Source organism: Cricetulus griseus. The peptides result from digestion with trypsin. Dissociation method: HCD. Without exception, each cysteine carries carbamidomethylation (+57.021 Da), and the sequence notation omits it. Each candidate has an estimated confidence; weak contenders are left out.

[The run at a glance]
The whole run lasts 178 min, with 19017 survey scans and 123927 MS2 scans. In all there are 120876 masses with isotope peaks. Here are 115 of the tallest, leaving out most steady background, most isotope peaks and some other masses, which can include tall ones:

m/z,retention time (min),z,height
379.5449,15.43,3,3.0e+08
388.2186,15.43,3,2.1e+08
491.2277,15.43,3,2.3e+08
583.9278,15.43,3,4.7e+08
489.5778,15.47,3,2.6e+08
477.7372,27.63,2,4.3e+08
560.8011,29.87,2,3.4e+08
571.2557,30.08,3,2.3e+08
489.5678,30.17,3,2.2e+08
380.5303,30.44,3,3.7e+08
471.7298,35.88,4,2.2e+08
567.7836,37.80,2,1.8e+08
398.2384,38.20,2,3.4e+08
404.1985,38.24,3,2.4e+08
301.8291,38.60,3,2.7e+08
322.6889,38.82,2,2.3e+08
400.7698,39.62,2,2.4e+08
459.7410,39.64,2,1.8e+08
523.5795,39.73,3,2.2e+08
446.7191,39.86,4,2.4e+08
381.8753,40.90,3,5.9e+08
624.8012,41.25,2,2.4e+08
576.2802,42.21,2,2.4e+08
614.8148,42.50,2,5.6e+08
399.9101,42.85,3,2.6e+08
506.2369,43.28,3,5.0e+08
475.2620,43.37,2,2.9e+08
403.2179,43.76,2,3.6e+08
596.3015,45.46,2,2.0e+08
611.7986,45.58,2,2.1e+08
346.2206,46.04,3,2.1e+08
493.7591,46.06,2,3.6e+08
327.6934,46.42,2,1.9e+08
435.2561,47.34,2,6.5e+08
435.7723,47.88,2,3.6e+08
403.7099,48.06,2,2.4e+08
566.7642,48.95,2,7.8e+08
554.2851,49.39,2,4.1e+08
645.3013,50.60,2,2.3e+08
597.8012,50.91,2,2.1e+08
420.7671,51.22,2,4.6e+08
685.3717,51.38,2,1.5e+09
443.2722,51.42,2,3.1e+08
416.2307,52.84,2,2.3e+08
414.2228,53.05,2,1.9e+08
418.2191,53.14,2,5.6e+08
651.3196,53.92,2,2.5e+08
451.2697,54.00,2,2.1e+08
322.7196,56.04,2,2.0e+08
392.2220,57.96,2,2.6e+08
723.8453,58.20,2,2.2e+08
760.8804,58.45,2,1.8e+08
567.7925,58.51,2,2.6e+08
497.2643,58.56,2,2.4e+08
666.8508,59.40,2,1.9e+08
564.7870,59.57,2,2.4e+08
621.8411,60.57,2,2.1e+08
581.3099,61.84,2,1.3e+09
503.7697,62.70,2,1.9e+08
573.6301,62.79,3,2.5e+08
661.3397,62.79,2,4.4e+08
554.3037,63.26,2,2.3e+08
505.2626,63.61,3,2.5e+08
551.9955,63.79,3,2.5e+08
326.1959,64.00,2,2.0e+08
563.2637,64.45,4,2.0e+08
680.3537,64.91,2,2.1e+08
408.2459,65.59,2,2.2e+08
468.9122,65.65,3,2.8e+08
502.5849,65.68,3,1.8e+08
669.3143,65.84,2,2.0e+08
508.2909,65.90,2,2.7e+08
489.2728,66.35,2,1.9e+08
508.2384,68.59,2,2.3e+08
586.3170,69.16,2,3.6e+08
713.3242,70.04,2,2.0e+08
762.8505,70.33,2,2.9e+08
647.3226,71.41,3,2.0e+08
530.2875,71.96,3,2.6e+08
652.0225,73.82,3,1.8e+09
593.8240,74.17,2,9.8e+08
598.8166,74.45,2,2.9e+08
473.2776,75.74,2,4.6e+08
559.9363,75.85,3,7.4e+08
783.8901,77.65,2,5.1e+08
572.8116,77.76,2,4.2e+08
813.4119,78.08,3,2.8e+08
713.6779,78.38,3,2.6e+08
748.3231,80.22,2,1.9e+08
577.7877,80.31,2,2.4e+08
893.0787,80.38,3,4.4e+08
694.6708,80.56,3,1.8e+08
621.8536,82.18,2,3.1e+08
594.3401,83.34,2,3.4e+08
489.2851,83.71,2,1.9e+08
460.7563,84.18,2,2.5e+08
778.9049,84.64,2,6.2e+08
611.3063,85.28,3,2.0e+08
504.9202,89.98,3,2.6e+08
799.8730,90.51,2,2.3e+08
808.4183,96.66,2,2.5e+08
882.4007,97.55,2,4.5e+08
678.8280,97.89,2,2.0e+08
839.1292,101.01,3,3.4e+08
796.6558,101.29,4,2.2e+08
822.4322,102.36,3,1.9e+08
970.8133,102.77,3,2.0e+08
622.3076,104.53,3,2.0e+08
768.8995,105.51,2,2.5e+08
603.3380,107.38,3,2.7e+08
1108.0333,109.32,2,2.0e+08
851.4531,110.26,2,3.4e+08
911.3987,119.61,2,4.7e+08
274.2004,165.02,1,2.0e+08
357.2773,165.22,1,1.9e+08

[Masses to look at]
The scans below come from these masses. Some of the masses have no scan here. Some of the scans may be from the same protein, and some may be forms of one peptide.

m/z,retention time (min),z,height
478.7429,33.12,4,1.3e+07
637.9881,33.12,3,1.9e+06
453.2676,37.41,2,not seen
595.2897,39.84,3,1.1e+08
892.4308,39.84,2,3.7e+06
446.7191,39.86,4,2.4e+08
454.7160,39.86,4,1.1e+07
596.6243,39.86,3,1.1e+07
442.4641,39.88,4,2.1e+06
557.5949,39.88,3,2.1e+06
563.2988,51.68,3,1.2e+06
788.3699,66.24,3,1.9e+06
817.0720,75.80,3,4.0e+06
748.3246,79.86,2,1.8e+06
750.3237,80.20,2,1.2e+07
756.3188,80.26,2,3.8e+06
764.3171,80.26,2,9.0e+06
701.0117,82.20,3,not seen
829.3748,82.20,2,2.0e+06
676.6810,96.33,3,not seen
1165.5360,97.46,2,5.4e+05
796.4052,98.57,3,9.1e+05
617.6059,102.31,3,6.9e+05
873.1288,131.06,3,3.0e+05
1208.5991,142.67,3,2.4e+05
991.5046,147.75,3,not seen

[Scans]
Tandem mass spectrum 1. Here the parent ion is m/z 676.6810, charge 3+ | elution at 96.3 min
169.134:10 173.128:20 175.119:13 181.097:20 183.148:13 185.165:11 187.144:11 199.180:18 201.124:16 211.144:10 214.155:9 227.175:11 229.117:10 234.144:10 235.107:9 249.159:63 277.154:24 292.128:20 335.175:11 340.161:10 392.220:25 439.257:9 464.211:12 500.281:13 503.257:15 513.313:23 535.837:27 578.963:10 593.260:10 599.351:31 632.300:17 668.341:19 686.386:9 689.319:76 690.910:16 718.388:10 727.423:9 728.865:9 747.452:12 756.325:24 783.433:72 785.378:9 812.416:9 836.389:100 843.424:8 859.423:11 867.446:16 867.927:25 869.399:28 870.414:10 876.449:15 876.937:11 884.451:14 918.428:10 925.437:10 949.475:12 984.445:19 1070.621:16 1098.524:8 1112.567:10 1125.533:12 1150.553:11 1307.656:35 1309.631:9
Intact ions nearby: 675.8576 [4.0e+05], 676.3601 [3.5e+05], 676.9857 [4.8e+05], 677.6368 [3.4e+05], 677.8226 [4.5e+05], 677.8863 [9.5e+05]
Ions assigned:
335.175 y3 +MGK
593.260 y5 +EE
756.325 y6 +Y
1307.656 y11
812.416 y14 2+ +STK
876.449 y15 2+ +Q
277.154 b2 +YL
867.446 y15-H2O 2+
867.927 y15-NH3 2+
249.159 a2
439.257 int. PIID
Rank 1: YLQSTKPIIDLYEEMGK (very strong, 99%)

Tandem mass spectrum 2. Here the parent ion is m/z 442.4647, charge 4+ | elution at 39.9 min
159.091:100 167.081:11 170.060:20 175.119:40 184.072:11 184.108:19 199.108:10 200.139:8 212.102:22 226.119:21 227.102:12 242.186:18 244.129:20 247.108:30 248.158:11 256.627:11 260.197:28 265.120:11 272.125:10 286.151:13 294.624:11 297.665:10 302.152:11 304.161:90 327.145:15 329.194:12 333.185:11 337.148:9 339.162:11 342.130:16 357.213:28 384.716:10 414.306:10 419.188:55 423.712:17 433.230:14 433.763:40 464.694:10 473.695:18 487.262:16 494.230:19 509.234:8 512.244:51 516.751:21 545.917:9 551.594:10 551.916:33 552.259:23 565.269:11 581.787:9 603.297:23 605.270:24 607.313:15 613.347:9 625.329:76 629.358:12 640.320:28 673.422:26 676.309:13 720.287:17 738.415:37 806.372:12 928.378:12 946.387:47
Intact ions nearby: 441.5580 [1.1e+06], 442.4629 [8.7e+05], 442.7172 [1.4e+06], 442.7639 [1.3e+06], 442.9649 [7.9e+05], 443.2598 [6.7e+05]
Ions assigned:
175.119 y1 +R
304.161 y2 +E
419.188 y3 +D
605.270 y4 +W
720.287 y5 +D
946.387 y7 +PE
473.695 y7 2+
551.916 y14 3+
242.186 b2 +IK
357.213 b3 +D
581.787 b11 2+
286.151 y2-H2O
294.624 y4-NH3 2+
928.378 y7-H2O
464.694 y7-H2O 2+
337.148 int. PN[-17.0265]AA
342.130 int. PED
159.091 W immonium
Rank 1: IKDPN[-17.0265]AAKPEDWDER (moderate, 70%); else something unlisted (very weak, 30%)

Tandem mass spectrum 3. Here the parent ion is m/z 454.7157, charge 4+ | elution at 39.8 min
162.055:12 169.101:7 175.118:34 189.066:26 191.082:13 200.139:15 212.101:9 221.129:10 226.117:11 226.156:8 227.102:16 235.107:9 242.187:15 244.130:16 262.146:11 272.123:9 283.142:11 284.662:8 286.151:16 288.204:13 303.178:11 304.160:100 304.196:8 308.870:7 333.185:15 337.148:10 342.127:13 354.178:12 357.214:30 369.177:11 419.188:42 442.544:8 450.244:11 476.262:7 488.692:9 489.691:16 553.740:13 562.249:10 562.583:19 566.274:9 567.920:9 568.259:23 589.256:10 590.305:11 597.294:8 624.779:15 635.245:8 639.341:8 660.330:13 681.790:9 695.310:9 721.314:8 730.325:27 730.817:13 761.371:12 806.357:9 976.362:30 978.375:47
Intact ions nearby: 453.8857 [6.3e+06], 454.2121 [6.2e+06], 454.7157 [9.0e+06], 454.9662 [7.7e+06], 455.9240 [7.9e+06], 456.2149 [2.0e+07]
Ions assigned:
175.118 y1 +R
304.160 y2 +E
419.188 y3 +D
978.375 y7
489.691 y7 2+
553.740 y8 2+ +K
589.256 y9 2+ +A
624.779 y10 2+ +A
681.790 y11 2+ +N
730.325 y12 2+ +P
568.259 y14 3+ +KD
242.187 b2 +IK
357.214 b3 +D
284.662 b5 2+ +PN
639.341 b6 +A
590.305 b11 2+
286.151 y2-H2O
721.314 y12-H2O 2+
200.139 int. AK
212.101 int. PN
226.156 int. KP
227.102 int. PE
244.130 int. KD
283.142 int. PNA
342.127 int. PED
354.178 int. PNAA
Rank 1: IKDPNAAKPEDW[+31.9898]DER (strong, 90%)

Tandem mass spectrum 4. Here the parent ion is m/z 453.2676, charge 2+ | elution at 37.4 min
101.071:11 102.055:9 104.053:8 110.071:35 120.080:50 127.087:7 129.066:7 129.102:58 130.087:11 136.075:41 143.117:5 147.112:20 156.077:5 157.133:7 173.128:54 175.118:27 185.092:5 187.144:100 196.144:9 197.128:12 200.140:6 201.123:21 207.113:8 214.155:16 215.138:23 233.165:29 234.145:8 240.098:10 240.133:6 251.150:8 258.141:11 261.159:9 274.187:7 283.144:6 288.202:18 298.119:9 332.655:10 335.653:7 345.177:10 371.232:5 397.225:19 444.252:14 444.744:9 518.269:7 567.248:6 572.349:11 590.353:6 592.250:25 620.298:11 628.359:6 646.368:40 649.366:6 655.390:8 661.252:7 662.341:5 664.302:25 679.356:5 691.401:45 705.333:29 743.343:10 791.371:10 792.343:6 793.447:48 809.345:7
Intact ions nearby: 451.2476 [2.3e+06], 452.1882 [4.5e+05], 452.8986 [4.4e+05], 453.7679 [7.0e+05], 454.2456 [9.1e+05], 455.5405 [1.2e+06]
Ions assigned:
147.112 y1 +K
234.145 y2 +S
590.353 y6
691.401 y7 +T
215.138 b2 +TI
129.102 y1-H2O
130.087 y1-NH3
201.123 y4-NH3 2+
572.349 y6-H2O
197.128 b2-H2O
187.144 a2
345.177 int. TTAA
Rank 1: TITTAAISK (very strong, 98%)

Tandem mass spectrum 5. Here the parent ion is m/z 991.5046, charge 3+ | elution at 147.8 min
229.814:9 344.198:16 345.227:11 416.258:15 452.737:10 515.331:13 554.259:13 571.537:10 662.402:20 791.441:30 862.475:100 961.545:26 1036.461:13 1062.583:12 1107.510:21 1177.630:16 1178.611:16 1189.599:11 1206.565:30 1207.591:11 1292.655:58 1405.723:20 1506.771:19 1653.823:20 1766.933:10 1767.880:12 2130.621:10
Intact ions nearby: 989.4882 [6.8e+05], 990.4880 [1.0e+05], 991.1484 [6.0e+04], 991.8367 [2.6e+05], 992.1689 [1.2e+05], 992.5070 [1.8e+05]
Ions assigned:
345.227 y3 +AVR
416.258 y4 +A
515.331 y5 +V
662.402 y6 +F
791.441 y7 +E
862.475 y8 +A
961.545 y9 +V
1062.583 y10 +T
1177.630 y11 +D
1292.655 y12 +D
1405.723 y13 +L
1506.771 y14 +T
1653.823 y15 +F
1766.933 y16 +I
1036.461 b10
1107.510 b11 +A
1206.565 b12 +V
Rank 1: VAYTFDAGPNAVIFTLDDTVAEFVAAVR (very strong, 99%)

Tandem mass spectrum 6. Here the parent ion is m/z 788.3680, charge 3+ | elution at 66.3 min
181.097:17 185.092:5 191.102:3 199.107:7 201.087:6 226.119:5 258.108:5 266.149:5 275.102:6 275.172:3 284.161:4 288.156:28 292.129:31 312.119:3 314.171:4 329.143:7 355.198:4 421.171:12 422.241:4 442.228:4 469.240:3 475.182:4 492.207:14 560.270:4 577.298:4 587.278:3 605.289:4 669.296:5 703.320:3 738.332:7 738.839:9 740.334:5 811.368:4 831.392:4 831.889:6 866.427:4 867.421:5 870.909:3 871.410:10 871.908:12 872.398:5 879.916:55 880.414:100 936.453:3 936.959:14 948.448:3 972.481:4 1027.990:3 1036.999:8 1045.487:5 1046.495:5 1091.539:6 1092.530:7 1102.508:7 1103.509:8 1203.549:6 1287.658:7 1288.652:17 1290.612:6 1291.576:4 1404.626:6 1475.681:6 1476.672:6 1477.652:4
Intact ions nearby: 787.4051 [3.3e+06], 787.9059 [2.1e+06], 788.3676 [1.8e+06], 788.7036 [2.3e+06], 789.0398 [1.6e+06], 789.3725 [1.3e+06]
Ions assigned:
275.172 y3 +GAK
422.241 y4 +F
669.296 y6 +SC
740.334 y7 +A
811.368 y8 +A
948.448 y9 +H
1045.487 y10 +P
1102.508 y11 +G
1203.549 y12 +T
1290.612 y13 +S
1404.626 y14 +N
1475.681 y15 +A
738.332 y15 2+
831.392 y17 2+ +SV
879.916 y18 2+ +P
936.453 y19 2+ +L
292.129 b2 +YQ
421.171 b3 +E
492.207 b4 +A
605.289 b5 +L
870.909 y18-H2O 2+
1027.990 y21-NH3 2+
1091.539 y22-H2O 2+
275.102 b2-NH3
475.182 b4-NH3
587.278 b5-H2O
871.410 b8-NH3
577.298 a5
266.149 int. PSV-H2O
284.161 int. PSV
314.171 int. EAL
329.143 int. QEA
355.198 int. PSVA
442.228 int. QEAL
469.240 int. PSVAN
738.839 y15 2+ isotope
831.889 y17 2+ isotope
880.414 y18 2+ isotope
1046.495 y10 isotope
1103.509 y11 isotope
1476.672 y15 isotope
Rank 1: YQEALPSVANSTGPHAASCFGAK (very strong, 99%)

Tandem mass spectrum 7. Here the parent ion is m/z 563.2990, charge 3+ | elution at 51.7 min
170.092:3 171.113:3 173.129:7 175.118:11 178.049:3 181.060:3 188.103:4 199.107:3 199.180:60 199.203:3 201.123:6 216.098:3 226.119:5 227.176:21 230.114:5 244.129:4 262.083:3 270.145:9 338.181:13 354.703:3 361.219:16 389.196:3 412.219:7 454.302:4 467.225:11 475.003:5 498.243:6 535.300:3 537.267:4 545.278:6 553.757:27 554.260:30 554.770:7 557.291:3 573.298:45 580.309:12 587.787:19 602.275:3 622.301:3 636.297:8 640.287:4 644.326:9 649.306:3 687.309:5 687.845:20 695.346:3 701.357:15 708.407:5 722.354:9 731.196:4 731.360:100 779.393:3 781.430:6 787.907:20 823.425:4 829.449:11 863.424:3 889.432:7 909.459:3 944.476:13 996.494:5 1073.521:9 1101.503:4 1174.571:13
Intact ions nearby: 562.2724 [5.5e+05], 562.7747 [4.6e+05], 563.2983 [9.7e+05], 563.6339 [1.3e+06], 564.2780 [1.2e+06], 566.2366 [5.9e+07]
Ions assigned:
175.118 y1 +R
361.219 y3 +SV
573.298 y5 +PD
701.357 y6 +Q
829.449 y7 +K
944.476 y8 +D
1073.521 y9 +E
537.267 y9 2+
1174.571 y10 +T
587.787 y10 2+
644.326 y11 2+ +I
687.845 y12 2+ +S
731.360 y13 2+ +S
787.907 y14 2+ +L
227.176 b2 +LL
230.114 y4-NH3 2+
722.354 y13-H2O 2+
779.393 y14-NH3 2+
199.180 a2
557.291 prec-H2O 3+
173.129 int. LS-CO
201.123 int. LS
226.119 int. QP
244.129 int. DK
Rank 1: LLSSITEDKQPDSVR (very strong, 99%)

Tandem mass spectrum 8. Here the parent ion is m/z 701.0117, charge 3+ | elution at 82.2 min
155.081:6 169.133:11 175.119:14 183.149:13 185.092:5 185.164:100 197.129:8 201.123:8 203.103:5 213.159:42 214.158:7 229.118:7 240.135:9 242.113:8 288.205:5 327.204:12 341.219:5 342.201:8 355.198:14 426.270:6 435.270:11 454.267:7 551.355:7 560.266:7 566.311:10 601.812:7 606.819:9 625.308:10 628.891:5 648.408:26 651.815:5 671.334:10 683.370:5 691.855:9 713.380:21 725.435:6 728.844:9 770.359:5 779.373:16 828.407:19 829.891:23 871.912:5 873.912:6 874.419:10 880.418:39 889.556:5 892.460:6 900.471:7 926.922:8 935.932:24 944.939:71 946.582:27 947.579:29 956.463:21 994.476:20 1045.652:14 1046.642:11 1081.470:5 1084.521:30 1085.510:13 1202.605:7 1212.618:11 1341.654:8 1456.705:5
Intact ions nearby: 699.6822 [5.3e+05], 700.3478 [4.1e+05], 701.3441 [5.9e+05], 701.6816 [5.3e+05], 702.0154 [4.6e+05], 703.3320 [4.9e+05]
Ions assigned:
175.119 y1 +R
288.205 y2 +L
435.270 y3 +F
566.311 y4 +M
713.380 y5 +F
828.407 y6 +D
956.463 y7 +Q
1084.521 y8 +Q
1212.618 y9 +K
606.819 y9 2+
1341.654 y10 +E
671.334 y10 2+
1456.705 y11 +D
728.844 y11 2+
779.373 y12 2+ +T
829.891 y13 2+ +T
880.418 y14 2+ +T
944.939 y15 2+ +E
994.476 y16 2+ +V
213.159 b2 +LV
342.201 b3 +E
770.359 y12-H2O 2+
871.912 y14-NH3 2+
935.932 y15-H2O 2+
185.164 a2
185.092 int. TT-H2O
201.123 int. VE-CO
203.103 int. TT
229.118 int. VE
Rank 1: LVETTTDEKQQDFMFLR (very strong, 99%)

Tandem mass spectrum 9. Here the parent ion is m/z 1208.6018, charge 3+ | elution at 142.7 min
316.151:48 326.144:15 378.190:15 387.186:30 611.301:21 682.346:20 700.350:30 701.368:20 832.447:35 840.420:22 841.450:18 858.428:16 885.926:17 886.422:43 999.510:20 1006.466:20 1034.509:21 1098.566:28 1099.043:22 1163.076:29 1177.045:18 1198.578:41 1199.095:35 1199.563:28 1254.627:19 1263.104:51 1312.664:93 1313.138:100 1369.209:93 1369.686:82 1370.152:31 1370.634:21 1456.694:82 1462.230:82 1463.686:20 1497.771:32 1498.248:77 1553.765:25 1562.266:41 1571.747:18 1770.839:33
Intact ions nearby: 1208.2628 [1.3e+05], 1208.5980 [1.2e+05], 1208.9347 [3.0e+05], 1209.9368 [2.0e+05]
Ions assigned:
832.447 y7
1034.509 y9 +SD
1456.694 y13
1571.747 y14 +D
1770.839 y16 +AQ
885.926 y16 2+
1163.076 y21 2+
1198.578 y22 2+ +A
1263.104 y23 2+ +E
1312.664 y24 2+ +V
1369.209 y25 2+ +I
1462.230 y26 2+ +W
1497.771 y27 2+ +A
1562.266 y28 2+ +E
316.151 b3 +SLD
387.186 b4 +A
700.350 b7 +LEA
886.422 b8 +W
999.510 b9 +I
1098.566 b10 +V
701.368 y6-H2O
1553.765 y28-NH3 2+
611.301 b6-H2O
682.346 b7-H2O
326.144 int. THS
Rank 1: SLDALEAWIVEAEALLQAQDPTHSSDLSSIQER with an M+1 precursor (strong, 90%)

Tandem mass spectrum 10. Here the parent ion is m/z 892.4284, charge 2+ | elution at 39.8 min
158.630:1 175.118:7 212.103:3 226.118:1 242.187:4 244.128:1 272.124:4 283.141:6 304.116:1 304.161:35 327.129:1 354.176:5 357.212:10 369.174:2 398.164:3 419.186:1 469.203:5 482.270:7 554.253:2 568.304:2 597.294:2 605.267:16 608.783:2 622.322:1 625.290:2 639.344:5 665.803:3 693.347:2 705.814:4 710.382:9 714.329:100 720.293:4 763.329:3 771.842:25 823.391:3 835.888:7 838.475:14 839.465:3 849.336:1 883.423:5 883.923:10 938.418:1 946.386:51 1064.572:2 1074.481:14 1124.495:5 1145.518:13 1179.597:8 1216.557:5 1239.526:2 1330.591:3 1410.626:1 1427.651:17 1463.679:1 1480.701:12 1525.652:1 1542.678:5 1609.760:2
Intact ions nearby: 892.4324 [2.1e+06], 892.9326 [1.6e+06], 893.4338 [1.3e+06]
Against scan 3, this peptide measures about 31.99 Da lighter. The peaks in common include that scan's b2, b3, b6, y1, y2 and y3. Shifted by that mass, divided by the ion's charge: that scan's y7 to 946.386, y10 2+ to 608.783, y11 2+ to 665.803, y12 2+ to 714.329.
Ions assigned:
175.118 y1 +R
304.161 y2 +E
419.186 y3 +D
605.267 y4 +W
720.293 y5 +D
849.336 y6 +E
946.386 y7 +P
1074.481 y8 +K
1145.518 y9 +A
1216.557 y10 +A
608.783 y10 2+
1330.591 y11 +N
665.803 y11 2+
1427.651 y12 +P
714.329 y12 2+
1542.678 y13 +D
771.842 y13 2+
835.888 y14 2+ +K
242.187 b2 +IK
357.212 b3 +D
568.304 b5 +PN
639.344 b6 +A
710.382 b7 +A
838.475 b8 +K
1064.572 b10 +PE
1179.597 b11 +D
1480.701 b13 +WD
1410.626 y12-NH3
705.814 y12-NH3 2+
1525.652 y13-NH3
763.329 y13-NH3 2+
622.322 b6-NH3
1463.679 b13-NH3
883.423 prec-H2O 2+
883.923 prec-NH3 2+
212.103 int. PN
244.128 int. KD
283.141 int. PNA
327.129 int. DPN
354.176 int. PNAA
398.164 int. DPNA
482.270 int. PNAAK
Rank 1: IKDPNAAKPEDWDER (very strong, 99%)

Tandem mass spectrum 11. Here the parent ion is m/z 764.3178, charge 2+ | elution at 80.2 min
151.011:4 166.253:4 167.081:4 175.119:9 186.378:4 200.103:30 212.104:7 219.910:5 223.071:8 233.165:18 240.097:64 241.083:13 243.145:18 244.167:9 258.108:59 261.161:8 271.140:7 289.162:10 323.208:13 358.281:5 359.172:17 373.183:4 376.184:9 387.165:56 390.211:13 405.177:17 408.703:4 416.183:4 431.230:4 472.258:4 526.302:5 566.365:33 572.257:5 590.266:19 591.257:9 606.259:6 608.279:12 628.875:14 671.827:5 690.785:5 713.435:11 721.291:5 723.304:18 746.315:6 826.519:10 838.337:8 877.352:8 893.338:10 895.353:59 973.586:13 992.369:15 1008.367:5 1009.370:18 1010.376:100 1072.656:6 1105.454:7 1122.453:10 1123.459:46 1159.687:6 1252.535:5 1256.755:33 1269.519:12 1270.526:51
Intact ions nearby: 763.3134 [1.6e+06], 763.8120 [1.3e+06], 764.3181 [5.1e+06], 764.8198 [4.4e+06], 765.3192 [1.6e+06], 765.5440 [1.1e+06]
Ions assigned:
175.119 y1 +R
289.162 y2 +N
390.211 y3 +T
608.279 y4 +W[+31.9898]
723.304 y5 +D
838.337 y6 +D
895.353 y7 +G
1010.376 y8 +D
1123.459 y9 +L
1270.526 y10 +F
258.108 b2 +EQ
405.177 b3 +F
373.183 y3-NH3
590.266 y4-H2O
591.257 y4-NH3
877.352 y7-H2O
992.369 y8-H2O
1105.454 y9-H2O
1252.535 y10-H2O
690.785 y11-H2O 2+
240.097 b2-H2O
241.083 b2-NH3
387.165 b3-H2O
233.165 int. FL-CO
261.161 int. FL
376.184 int. FLD
Rank 1: EQFLDGDDW[+31.9898]TNR (strong, 90%)

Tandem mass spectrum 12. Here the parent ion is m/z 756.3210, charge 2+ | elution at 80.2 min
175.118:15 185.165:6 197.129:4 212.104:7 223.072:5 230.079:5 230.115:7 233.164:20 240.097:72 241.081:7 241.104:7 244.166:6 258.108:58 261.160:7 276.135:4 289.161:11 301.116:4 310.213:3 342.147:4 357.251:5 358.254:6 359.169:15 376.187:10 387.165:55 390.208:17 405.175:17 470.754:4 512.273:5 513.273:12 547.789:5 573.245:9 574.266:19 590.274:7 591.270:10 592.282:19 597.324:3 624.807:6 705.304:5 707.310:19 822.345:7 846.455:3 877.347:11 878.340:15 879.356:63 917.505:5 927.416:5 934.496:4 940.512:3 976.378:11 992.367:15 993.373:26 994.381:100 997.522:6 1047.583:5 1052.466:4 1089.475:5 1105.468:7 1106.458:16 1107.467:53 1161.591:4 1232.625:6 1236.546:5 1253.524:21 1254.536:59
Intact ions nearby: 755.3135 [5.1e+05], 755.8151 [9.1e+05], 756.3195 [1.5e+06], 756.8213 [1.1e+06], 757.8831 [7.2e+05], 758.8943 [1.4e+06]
Relative to scan 11, the neutral mass is about 15.99 Da lighter. Recurring here: that scan's b2, b3, y1, y2 and y3. Shifted by that mass: that scan's y4 to 592.282, y5 to 707.310, y7 to 879.356, y8 to 994.381, y9 to 1107.467.
Ions assigned:
175.118 y1 +R
289.161 y2 +N
390.208 y3 +T
592.282 y4 +W[+15.9949]
707.310 y5 +D
879.356 y7 +GD
994.381 y8 +D
1107.467 y9 +L
1254.536 y10 +F
258.108 b2 +EQ
405.175 b3 +F
574.266 y4-H2O
976.378 y8-H2O
240.097 b2-H2O
241.081 b2-NH3
387.165 b3-H2O
230.115 a2
233.164 int. FL-CO
261.160 int. FL
276.135 int. QF
376.187 int. FLD
Rank 1: EQFLDGDDW[+15.9949]TNR (moderate, 75%); else something unlisted (very weak, 25%)

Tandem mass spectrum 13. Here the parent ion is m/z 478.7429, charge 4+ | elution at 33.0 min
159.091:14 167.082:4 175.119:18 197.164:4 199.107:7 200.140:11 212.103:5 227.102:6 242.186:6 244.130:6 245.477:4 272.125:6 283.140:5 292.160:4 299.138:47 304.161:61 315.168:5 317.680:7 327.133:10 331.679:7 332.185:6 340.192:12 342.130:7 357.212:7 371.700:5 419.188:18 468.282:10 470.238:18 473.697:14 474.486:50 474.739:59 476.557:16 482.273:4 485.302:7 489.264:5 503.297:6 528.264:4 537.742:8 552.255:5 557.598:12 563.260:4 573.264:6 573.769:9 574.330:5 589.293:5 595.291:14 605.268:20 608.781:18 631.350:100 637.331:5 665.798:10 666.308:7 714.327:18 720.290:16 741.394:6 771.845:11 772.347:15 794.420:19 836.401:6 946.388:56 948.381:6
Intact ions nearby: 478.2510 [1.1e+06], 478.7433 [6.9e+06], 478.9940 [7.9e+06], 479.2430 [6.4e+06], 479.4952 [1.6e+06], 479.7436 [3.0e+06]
Against scan 10, this peptide measures about 128.10 Da heavier. Shared peaks include that scan's y3, y4, y5, y7, y10 2+, y11 2+, y12 2+ and y13 2+. Moved by the same mass: that scan's b3 to 485.302 (b4 here).
Ions assigned:
175.119 y1 +R
304.161 y2 +E
419.188 y3 +D
605.268 y4 +W
720.290 y5 +D
946.388 y7 +PE
473.697 y7 2+
537.742 y8 2+ +K
573.264 y9 2+ +A
608.781 y10 2+ +A
665.798 y11 2+ +N
714.327 y12 2+ +P
476.557 y12 3+
771.845 y13 2+ +D
557.598 y14 3+ +K
595.291 y15 3+ +I
242.186 b2 +KI
485.302 b4 +KD
468.282 b4-NH3
340.192 b6-NH3 2+
474.486 prec-NH3 4+
199.107 int. PE-CO
200.140 int. AK
212.103 int. PN
227.102 int. PE
244.130 int. KD
283.140 int. PNA
342.130 int. PED
357.212 int. IKD
482.273 int. PNAAK
159.091 W immonium
474.739 prec-NH3 4+ isotope
772.347 y13 2+ isotope
Rank 1: KIKDPNAAKPEDWDER (very strong, 99%)

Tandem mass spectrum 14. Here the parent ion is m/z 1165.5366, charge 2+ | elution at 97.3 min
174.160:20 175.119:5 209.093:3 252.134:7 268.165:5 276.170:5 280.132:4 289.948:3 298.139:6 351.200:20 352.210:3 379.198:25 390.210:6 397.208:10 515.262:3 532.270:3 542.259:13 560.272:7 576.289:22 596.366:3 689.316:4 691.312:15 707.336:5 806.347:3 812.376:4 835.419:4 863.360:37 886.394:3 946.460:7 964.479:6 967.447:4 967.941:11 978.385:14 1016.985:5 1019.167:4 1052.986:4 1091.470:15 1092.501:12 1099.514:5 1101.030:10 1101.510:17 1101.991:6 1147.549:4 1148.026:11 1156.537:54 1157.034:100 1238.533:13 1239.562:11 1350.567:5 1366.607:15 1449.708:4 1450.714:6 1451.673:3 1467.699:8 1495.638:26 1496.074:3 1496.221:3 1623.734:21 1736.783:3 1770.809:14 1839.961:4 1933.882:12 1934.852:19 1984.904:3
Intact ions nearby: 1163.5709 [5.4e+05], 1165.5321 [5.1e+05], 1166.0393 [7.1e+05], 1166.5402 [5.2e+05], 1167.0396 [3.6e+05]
Ions assigned:
175.119 y1 +R
390.210 y3 +TN
576.289 y4 +W
691.312 y5 +D
806.347 y6 +D
863.360 y7 +G
978.385 y8 +D
1091.470 y9 +L
1238.533 y10 +F
1366.607 y11 +Q
1495.638 y12 +E
1623.734 y13 +K
812.376 y13 2+
1770.809 y14 +F
1933.882 y15 +Y
967.447 y15 2+
1016.985 y16 2+ +V
1101.030 y18 2+ +PA
298.139 b3 +EPA
397.208 b4 +V
560.272 b5 +Y
707.336 b6 +F
835.419 b7 +K
964.479 b8 +E
1467.699 b12
1092.501 y18-NH3 2+
209.093 b2-H2O
280.132 b3-H2O
379.198 b4-H2O
542.259 b5-H2O
689.316 b6-H2O
946.460 b8-H2O
1449.708 b12-H2O
1450.714 b12-NH3
1736.783 b15-H2O
1156.537 prec-H2O 2+
1157.034 prec-NH3 2+
268.165 int. PAV
276.170 int. FK
Rank 1: EPAVYFKEQFLDGDDWTNR (very strong, 99%)

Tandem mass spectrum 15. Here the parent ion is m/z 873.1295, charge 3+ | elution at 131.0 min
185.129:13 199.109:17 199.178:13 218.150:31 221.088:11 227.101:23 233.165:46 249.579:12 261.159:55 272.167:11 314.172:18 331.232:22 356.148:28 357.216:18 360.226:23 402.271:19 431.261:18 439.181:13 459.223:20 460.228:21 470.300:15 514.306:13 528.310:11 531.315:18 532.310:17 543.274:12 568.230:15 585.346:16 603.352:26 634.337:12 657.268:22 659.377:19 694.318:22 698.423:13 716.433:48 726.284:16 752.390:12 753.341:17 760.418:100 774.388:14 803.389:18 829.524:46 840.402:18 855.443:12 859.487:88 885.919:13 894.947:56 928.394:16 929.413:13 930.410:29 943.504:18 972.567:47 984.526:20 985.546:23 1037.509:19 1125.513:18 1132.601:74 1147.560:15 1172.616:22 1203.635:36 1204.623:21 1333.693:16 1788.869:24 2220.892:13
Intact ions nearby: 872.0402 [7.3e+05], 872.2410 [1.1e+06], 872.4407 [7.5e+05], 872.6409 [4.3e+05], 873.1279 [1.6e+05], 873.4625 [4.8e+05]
Ions assigned:
218.150 y2 +AK
331.232 y3 +L
402.271 y4 +A
531.315 y5 +E
659.377 y6 +Q
760.418 y7 +T
859.487 y8 +V
972.567 y9 +L
1132.601 y10 +C
1203.635 y11 +A
1788.869 y16
894.947 y16 2+
261.159 b2 +LF
360.226 b3 +V
431.261 b4 +A
532.310 b5 +T
603.352 b6 +A
716.433 b7 +L
829.524 b8 +L
885.919 y16-H2O 2+
514.306 b5-H2O
585.346 b6-H2O
698.423 b7-H2O
233.165 a2
185.129 int. AL
199.109 int. PE-CO
227.101 int. PE
314.172 int. EAL
657.268 int. PEETEA
Rank 1: LFVATALLPEETEACLVTQEALAK (very strong, 99%)

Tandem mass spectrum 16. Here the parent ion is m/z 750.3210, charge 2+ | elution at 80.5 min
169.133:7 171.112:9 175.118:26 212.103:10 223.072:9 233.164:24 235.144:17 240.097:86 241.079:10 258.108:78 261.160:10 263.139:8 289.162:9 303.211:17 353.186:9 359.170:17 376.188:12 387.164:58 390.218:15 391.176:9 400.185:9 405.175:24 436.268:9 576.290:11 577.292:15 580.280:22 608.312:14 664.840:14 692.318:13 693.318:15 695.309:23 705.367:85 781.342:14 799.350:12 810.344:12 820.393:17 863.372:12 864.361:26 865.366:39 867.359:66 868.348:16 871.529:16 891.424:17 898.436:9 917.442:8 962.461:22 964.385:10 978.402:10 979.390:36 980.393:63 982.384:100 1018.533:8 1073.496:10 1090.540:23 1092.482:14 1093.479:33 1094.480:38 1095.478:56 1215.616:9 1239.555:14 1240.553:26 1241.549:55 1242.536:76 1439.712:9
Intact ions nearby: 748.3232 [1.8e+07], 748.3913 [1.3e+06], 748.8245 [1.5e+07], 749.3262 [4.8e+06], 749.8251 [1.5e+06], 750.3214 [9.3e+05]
Relative to scan 11, this peptide measures about 27.99 Da lighter. Shared peaks include that scan's b2, b3, y1 and y2. Moved by the same mass: scan 11's y4 to 580.280, y5 to 695.309, y6 to 810.344, y7 to 867.359, y8 to 982.384.
Ions assigned:
175.118 y1 +R
289.162 y2 +N
580.280 y4 +W[+3.9949]T
695.309 y5 +D
810.344 y6 +D
867.359 y7 +G
982.384 y8 +D
1095.478 y9 +L
1242.536 y10 +F
258.108 b2 +EQ
405.175 b3 +F
964.385 y8-H2O
240.097 b2-H2O
241.079 b2-NH3
387.164 b3-H2O
233.164 int. FL-CO
261.160 int. FL
376.188 int. FLD
Rank 1: EQFLDGDDW[+3.9949]TNR (strong, 85%); else something unlisted (very weak, 15%)

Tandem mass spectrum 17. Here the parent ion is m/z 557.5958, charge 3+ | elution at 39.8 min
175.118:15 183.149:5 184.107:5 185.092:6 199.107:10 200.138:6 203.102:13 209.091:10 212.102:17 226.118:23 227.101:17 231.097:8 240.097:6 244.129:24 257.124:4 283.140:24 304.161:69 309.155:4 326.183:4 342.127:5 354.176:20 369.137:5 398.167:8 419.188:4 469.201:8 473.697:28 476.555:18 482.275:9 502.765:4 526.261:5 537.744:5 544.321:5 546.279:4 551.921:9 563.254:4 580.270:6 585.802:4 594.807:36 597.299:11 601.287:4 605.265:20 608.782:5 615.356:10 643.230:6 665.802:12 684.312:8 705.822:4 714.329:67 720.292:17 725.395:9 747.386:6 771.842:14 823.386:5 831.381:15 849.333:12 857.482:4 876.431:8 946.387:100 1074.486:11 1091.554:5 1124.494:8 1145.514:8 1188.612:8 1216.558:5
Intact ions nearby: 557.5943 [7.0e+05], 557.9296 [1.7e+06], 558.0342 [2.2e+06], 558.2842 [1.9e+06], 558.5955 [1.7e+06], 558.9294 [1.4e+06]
Relative to scan 10, the neutral mass is about 113.08 Da lighter. The peaks in common include scan 10's y7, y8, y9, y10, y10 2+, y11 2+, y12 2+ and y13 2+. Moved by the same mass: that scan's b3 to 244.129 (b2 here), b6 to 526.261 (b5 here), b7 to 597.299 (b6 here), b8 to 725.395 (b7 here).
Ions assigned:
175.118 y1 +R
304.161 y2 +E
419.188 y3 +D
605.265 y4 +W
720.292 y5 +D
849.333 y6 +E
946.387 y7 +P
473.697 y7 2+
1074.486 y8 +K
537.744 y8 2+
1145.514 y9 +A
1216.558 y10 +A
608.782 y10 2+
665.802 y11 2+ +N
714.329 y12 2+ +P
476.555 y12 3+
771.842 y13 2+ +D
244.129 b2 +KD
526.261 b5 +PNA
597.299 b6 +A
725.395 b7 +K
684.312 b12 2+
705.822 y12-NH3 2+
226.118 b2-H2O
227.101 b2-NH3
580.270 b6-NH3
551.921 prec-NH3 3+
184.107 int. PN-CO
200.138 int. AK
212.102 int. PN
257.124 int. NAA
283.140 int. PNA
342.127 int. PED
354.176 int. PNAA
398.167 int. DPNA
643.230 int. PEDWD
Rank 1: KDPNAAKPEDWDER (very strong, 99%)

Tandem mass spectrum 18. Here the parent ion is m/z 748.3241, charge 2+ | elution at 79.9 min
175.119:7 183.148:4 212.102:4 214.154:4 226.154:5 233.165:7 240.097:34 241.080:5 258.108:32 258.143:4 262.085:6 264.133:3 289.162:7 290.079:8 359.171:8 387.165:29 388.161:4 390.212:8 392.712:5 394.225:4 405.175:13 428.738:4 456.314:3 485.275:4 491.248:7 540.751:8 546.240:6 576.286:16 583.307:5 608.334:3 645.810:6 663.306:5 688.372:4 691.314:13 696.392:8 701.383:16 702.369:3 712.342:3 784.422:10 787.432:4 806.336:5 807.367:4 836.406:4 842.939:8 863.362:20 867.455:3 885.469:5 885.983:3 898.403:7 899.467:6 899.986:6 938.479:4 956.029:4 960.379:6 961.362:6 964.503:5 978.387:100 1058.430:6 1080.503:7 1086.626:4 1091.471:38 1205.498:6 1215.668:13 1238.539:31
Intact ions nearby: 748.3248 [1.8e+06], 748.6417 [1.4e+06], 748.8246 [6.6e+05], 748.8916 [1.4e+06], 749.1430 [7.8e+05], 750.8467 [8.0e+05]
Compared with scan 16, the neutral mass is about 3.99 Da lighter. The peaks in common include scan 16's b2, b3, y1 and y2. Moved by the same mass: that scan's y4 to 576.286, y5 to 691.314, y6 to 806.336, y7 to 863.362, y8 to 978.387.
Ions assigned:
175.119 y1 +R
289.162 y2 +N
390.212 y3 +T
576.286 y4 +W
691.314 y5 +D
806.336 y6 +D
863.362 y7 +G
978.387 y8 +D
1091.471 y9 +L
546.240 y9 2+
1238.539 y10 +F
258.108 b2 +EQ
405.175 b3 +F
960.379 y8-H2O
961.362 y8-NH3
240.097 b2-H2O
241.080 b2-NH3
387.165 b3-H2O
Rank 1: EQFLDGDDWTNR (very strong, 99%)

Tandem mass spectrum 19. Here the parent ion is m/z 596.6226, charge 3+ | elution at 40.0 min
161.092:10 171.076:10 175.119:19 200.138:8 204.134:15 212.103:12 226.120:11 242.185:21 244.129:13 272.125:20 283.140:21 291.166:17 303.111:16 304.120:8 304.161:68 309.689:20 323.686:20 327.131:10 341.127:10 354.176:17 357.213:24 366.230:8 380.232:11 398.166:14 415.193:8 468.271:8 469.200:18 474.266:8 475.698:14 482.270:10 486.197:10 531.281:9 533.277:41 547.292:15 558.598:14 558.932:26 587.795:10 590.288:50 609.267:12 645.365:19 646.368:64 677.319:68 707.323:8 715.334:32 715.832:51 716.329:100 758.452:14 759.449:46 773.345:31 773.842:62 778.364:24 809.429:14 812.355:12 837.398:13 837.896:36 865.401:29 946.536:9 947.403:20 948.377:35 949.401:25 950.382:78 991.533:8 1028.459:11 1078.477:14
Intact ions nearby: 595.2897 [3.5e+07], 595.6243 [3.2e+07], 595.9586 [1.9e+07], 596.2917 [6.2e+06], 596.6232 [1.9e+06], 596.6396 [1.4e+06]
Against scan 10, the neutral mass is about 4.00 Da heavier. Shared peaks include that scan's b2, b3, y1 and y2. Moved by the same mass, divided by the ion's charge: that scan's y4 to 609.267, y7 to 950.382, y8 to 1078.477, y12 2+ to 716.329, y13 2+ to 773.842.
Ions assigned:
175.119 y1 +R
304.161 y2 +E
609.267 y4 +W[+3.9949]D
950.382 y7 +PED
475.698 y7 2+
1078.477 y8 +K
716.329 y12 2+
773.842 y13 2+ +D
837.896 y14 2+ +K
558.932 y14 3+
242.185 b2 +IK
357.213 b3 +D
468.271 b9 2+
707.323 y12-H2O 2+
283.140 int. PNA
327.131 int. DPN
354.176 int. PNAA
398.166 int. DPNA
482.270 int. PNAAK
Rank 1: IKDPNAAKPEDW[+3.9949]DER (strong, 90%)

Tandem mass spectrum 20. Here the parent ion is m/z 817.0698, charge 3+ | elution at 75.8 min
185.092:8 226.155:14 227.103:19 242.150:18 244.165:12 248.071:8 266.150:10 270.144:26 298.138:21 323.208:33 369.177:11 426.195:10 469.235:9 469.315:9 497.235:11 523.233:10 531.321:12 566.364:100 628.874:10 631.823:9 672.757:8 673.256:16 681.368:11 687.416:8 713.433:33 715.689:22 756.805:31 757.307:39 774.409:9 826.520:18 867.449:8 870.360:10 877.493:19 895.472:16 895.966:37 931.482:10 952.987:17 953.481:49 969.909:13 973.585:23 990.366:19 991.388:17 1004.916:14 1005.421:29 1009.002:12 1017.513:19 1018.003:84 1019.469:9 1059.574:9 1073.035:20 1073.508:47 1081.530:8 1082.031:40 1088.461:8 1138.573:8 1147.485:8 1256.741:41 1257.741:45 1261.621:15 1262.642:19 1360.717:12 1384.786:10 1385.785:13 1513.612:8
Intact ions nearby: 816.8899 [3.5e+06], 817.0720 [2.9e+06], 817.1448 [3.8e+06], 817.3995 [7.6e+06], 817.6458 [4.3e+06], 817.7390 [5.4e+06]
Ions assigned:
531.321 y5
687.416 y7 +GV
931.482 y9 +DE
1059.574 y10 +K
1261.621 y12 +SD
1360.717 y13 +V
895.472 y18 2+
952.987 y19 2+ +D
1017.513 y20 2+ +E
1081.530 y21 2+ +Q
1009.002 y20-NH3 2+
1073.035 y21-NH3 2+
270.144 b3-H2O
Rank 1: SSIQEDGVSSVVSDKDEGVLAATR (strong, 90%)

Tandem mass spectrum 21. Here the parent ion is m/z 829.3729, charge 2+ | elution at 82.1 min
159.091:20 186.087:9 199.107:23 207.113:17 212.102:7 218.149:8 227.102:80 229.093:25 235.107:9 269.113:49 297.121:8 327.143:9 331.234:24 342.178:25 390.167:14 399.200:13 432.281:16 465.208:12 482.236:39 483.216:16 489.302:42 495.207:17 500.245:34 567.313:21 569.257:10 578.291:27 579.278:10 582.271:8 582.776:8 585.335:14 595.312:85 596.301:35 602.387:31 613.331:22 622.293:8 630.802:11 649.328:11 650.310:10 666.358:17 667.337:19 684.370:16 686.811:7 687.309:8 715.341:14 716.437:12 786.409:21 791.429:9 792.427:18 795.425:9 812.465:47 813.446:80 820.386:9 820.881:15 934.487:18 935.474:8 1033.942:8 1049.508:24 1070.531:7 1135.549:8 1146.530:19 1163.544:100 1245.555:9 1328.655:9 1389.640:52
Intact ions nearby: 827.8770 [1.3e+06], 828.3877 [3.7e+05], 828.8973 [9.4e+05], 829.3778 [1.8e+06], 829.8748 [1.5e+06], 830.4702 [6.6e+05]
Ions assigned:
269.113 y2 +YS
495.207 y4 +PE
1049.508 b9
1163.544 b10 +N
582.271 b10 2+
630.802 b11 2+ +P
1389.640 b12 +E
327.143 b3-H2O
1146.530 b10-NH3
622.293 b11-NH3 2+
686.811 b12-NH3 2+
1135.549 a10
390.167 int. PEY
569.257 int. PEIDN
159.091 W immonium
582.776 b10 2+ isotope
687.309 b12-NH3 2+ isotope
Rank 1: GTWIHPEIDNPEYS (moderate, 70%); else something unlisted (very weak, 30%)

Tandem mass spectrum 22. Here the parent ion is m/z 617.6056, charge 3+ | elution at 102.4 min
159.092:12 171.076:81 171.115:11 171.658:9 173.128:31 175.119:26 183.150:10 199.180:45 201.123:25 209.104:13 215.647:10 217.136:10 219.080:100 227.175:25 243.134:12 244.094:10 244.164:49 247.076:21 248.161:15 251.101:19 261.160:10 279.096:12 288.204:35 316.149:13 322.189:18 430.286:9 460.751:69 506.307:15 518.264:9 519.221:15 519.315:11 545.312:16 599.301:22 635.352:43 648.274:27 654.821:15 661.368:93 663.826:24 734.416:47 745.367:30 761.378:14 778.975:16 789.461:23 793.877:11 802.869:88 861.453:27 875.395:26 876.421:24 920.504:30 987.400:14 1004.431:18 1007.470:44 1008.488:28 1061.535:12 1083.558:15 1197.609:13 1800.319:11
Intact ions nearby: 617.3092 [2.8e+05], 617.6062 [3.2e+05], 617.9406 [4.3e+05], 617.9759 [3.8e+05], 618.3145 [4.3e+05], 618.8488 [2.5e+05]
Ions assigned:
175.119 y1 +R
288.204 y2 +I
661.368 y5 +PFE
789.461 y6 +K
920.504 y7 +M
460.751 y7 2+
1083.558 y8 +Y
1197.609 y9 +N
599.301 y9 2+
663.826 y10 2+ +E
745.367 y11 2+ +Y
802.869 y12 2+ +D
247.076 b2 +DM
654.821 y10-H2O 2+
793.877 y12-H2O 2+
219.080 a2
243.134 int. EI
244.094 int. EN
251.101 int. DY-CO
279.096 int. DY
Rank 1: DMDYENYMKPFEIR (very strong, 99%)

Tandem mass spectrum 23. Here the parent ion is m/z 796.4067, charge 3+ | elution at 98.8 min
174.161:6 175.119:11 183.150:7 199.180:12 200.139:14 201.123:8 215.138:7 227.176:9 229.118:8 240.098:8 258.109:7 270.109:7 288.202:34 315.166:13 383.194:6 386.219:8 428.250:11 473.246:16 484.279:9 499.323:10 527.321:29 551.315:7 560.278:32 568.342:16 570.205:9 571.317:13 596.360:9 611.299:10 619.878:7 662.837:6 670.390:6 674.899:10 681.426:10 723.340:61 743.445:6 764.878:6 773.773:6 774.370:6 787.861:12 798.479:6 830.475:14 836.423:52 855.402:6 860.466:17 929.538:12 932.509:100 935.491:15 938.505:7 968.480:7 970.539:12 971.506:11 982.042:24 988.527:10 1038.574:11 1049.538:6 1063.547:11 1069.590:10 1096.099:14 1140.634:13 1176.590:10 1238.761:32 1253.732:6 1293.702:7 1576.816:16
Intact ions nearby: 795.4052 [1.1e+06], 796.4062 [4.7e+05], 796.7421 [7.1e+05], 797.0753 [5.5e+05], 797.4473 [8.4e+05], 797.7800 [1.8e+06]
Ions assigned:
175.119 y1 +R
386.219 y3 +PN
473.246 y4 +S
560.278 y5 +S
723.340 y6 +Y
836.423 y7 +L
935.491 y8 +V
1063.547 y9 +Q
227.176 b2 +LL
568.342 b5 +QNV
681.426 b6 +L
551.315 b5-NH3
199.180 a2
Rank 1: LLQNVLEQEQEQVLYSSPNR (very strong, 99%)

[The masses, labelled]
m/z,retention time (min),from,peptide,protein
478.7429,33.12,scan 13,KIKDPNAAKPEDWDER,a variant or close relative of CALR
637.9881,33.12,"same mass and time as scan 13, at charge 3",KIKDPNAAKPEDWDER,a variant or close relative of CALR
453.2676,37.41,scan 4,TITTAAISK,Mvd
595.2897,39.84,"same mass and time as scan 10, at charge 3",IKDPNAAKPEDWDER,a variant or close relative of CALR
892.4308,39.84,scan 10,IKDPNAAKPEDWDER,a variant or close relative of CALR
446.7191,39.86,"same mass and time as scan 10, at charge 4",IKDPNAAKPEDWDER,a variant or close relative of CALR
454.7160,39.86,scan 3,IKDPNAAKPEDW[+31.9898]DER,a variant or close relative of CALR
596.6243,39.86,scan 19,IKDPNAAKPEDW[+3.9949]DER,a variant or close relative of CALR
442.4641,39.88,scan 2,IKDPN[-17.0265]AAKPEDWDER (uncertain),"a variant or close relative of CALR, if the peptide is right"
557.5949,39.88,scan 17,KDPNAAKPEDWDER,a variant or close relative of CALR
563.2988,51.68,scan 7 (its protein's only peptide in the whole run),LLSSITEDKQPDSVR,Adat1 (rests on one peptide)
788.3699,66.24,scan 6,YQEALPSVANSTGPHAASCFGAK,Ctnnd1
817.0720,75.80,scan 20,SSIQEDGVSSVVSDKDEGVLAATR,PEST proteolytic signal-containing nuclear protein (G3HSH0)
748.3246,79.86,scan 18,EQFLDGDDWTNR,CALR
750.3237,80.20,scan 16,EQFLDGDDW[+3.9949]TNR,CALR
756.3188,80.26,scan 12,EQFLDGDDW[+15.9949]TNR (uncertain),"CALR, if the peptide is right"
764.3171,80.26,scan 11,EQFLDGDDW[+31.9898]TNR,CALR
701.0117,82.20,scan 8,LVETTTDEKQQDFMFLR,PEST proteolytic signal-containing nuclear protein (G3HSH0)
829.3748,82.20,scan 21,GTWIHPEIDNPEYS (uncertain),"CALR, if the peptide is right"
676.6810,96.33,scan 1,YLQSTKPIIDLYEEMGK,Cmpk1
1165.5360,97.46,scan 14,EPAVYFKEQFLDGDDWTNR,CALR
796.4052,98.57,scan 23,LLQNVLEQEQEQVLYSSPNR,Syne1
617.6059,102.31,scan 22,DMDYENYMKPFEIR,PEST proteolytic signal-containing nuclear protein (G3HSH0)
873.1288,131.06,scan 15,LFVATALLPEETEACLVTQEALAK,Syne1
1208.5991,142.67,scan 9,SLDALEAWIVEAEALLQAQDPTHSSDLSSIQER with an M+1 precursor,Syne1
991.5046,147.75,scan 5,VAYTFDAGPNAVIFTLDDTVAEFVAAVR,Mvd

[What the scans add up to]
- Scans 3, 10, 11, 13, 14, 16, 17, 18 and 19: 5 peptides of Calreticulin (CALR, Q8K3H7) or of its close relatives. Scans 2, 12 and 21 may belong here too.
- Scans 4 and 5: 2 peptides of Diphosphomevalonate decarboxylase (Mvd, G3GRT8). These scans cover residues 51-59 and 301-328 of its 401 residues.
- Scans 8, 20 and 22: 3 peptides of PEST proteolytic signal-containing nuclear protein (I79_013801, G3HSH0). These scans cover residues 77-100, 170-186 and 213-226 of its 525 residues.
- Scans 9, 15 and 23: 3 peptides of Nesprin-1 (Syne1, A0A9J7K3N8). These scans cover residues 6301-6320, 6390-6413 and 7349-7381 of its 8807 residues.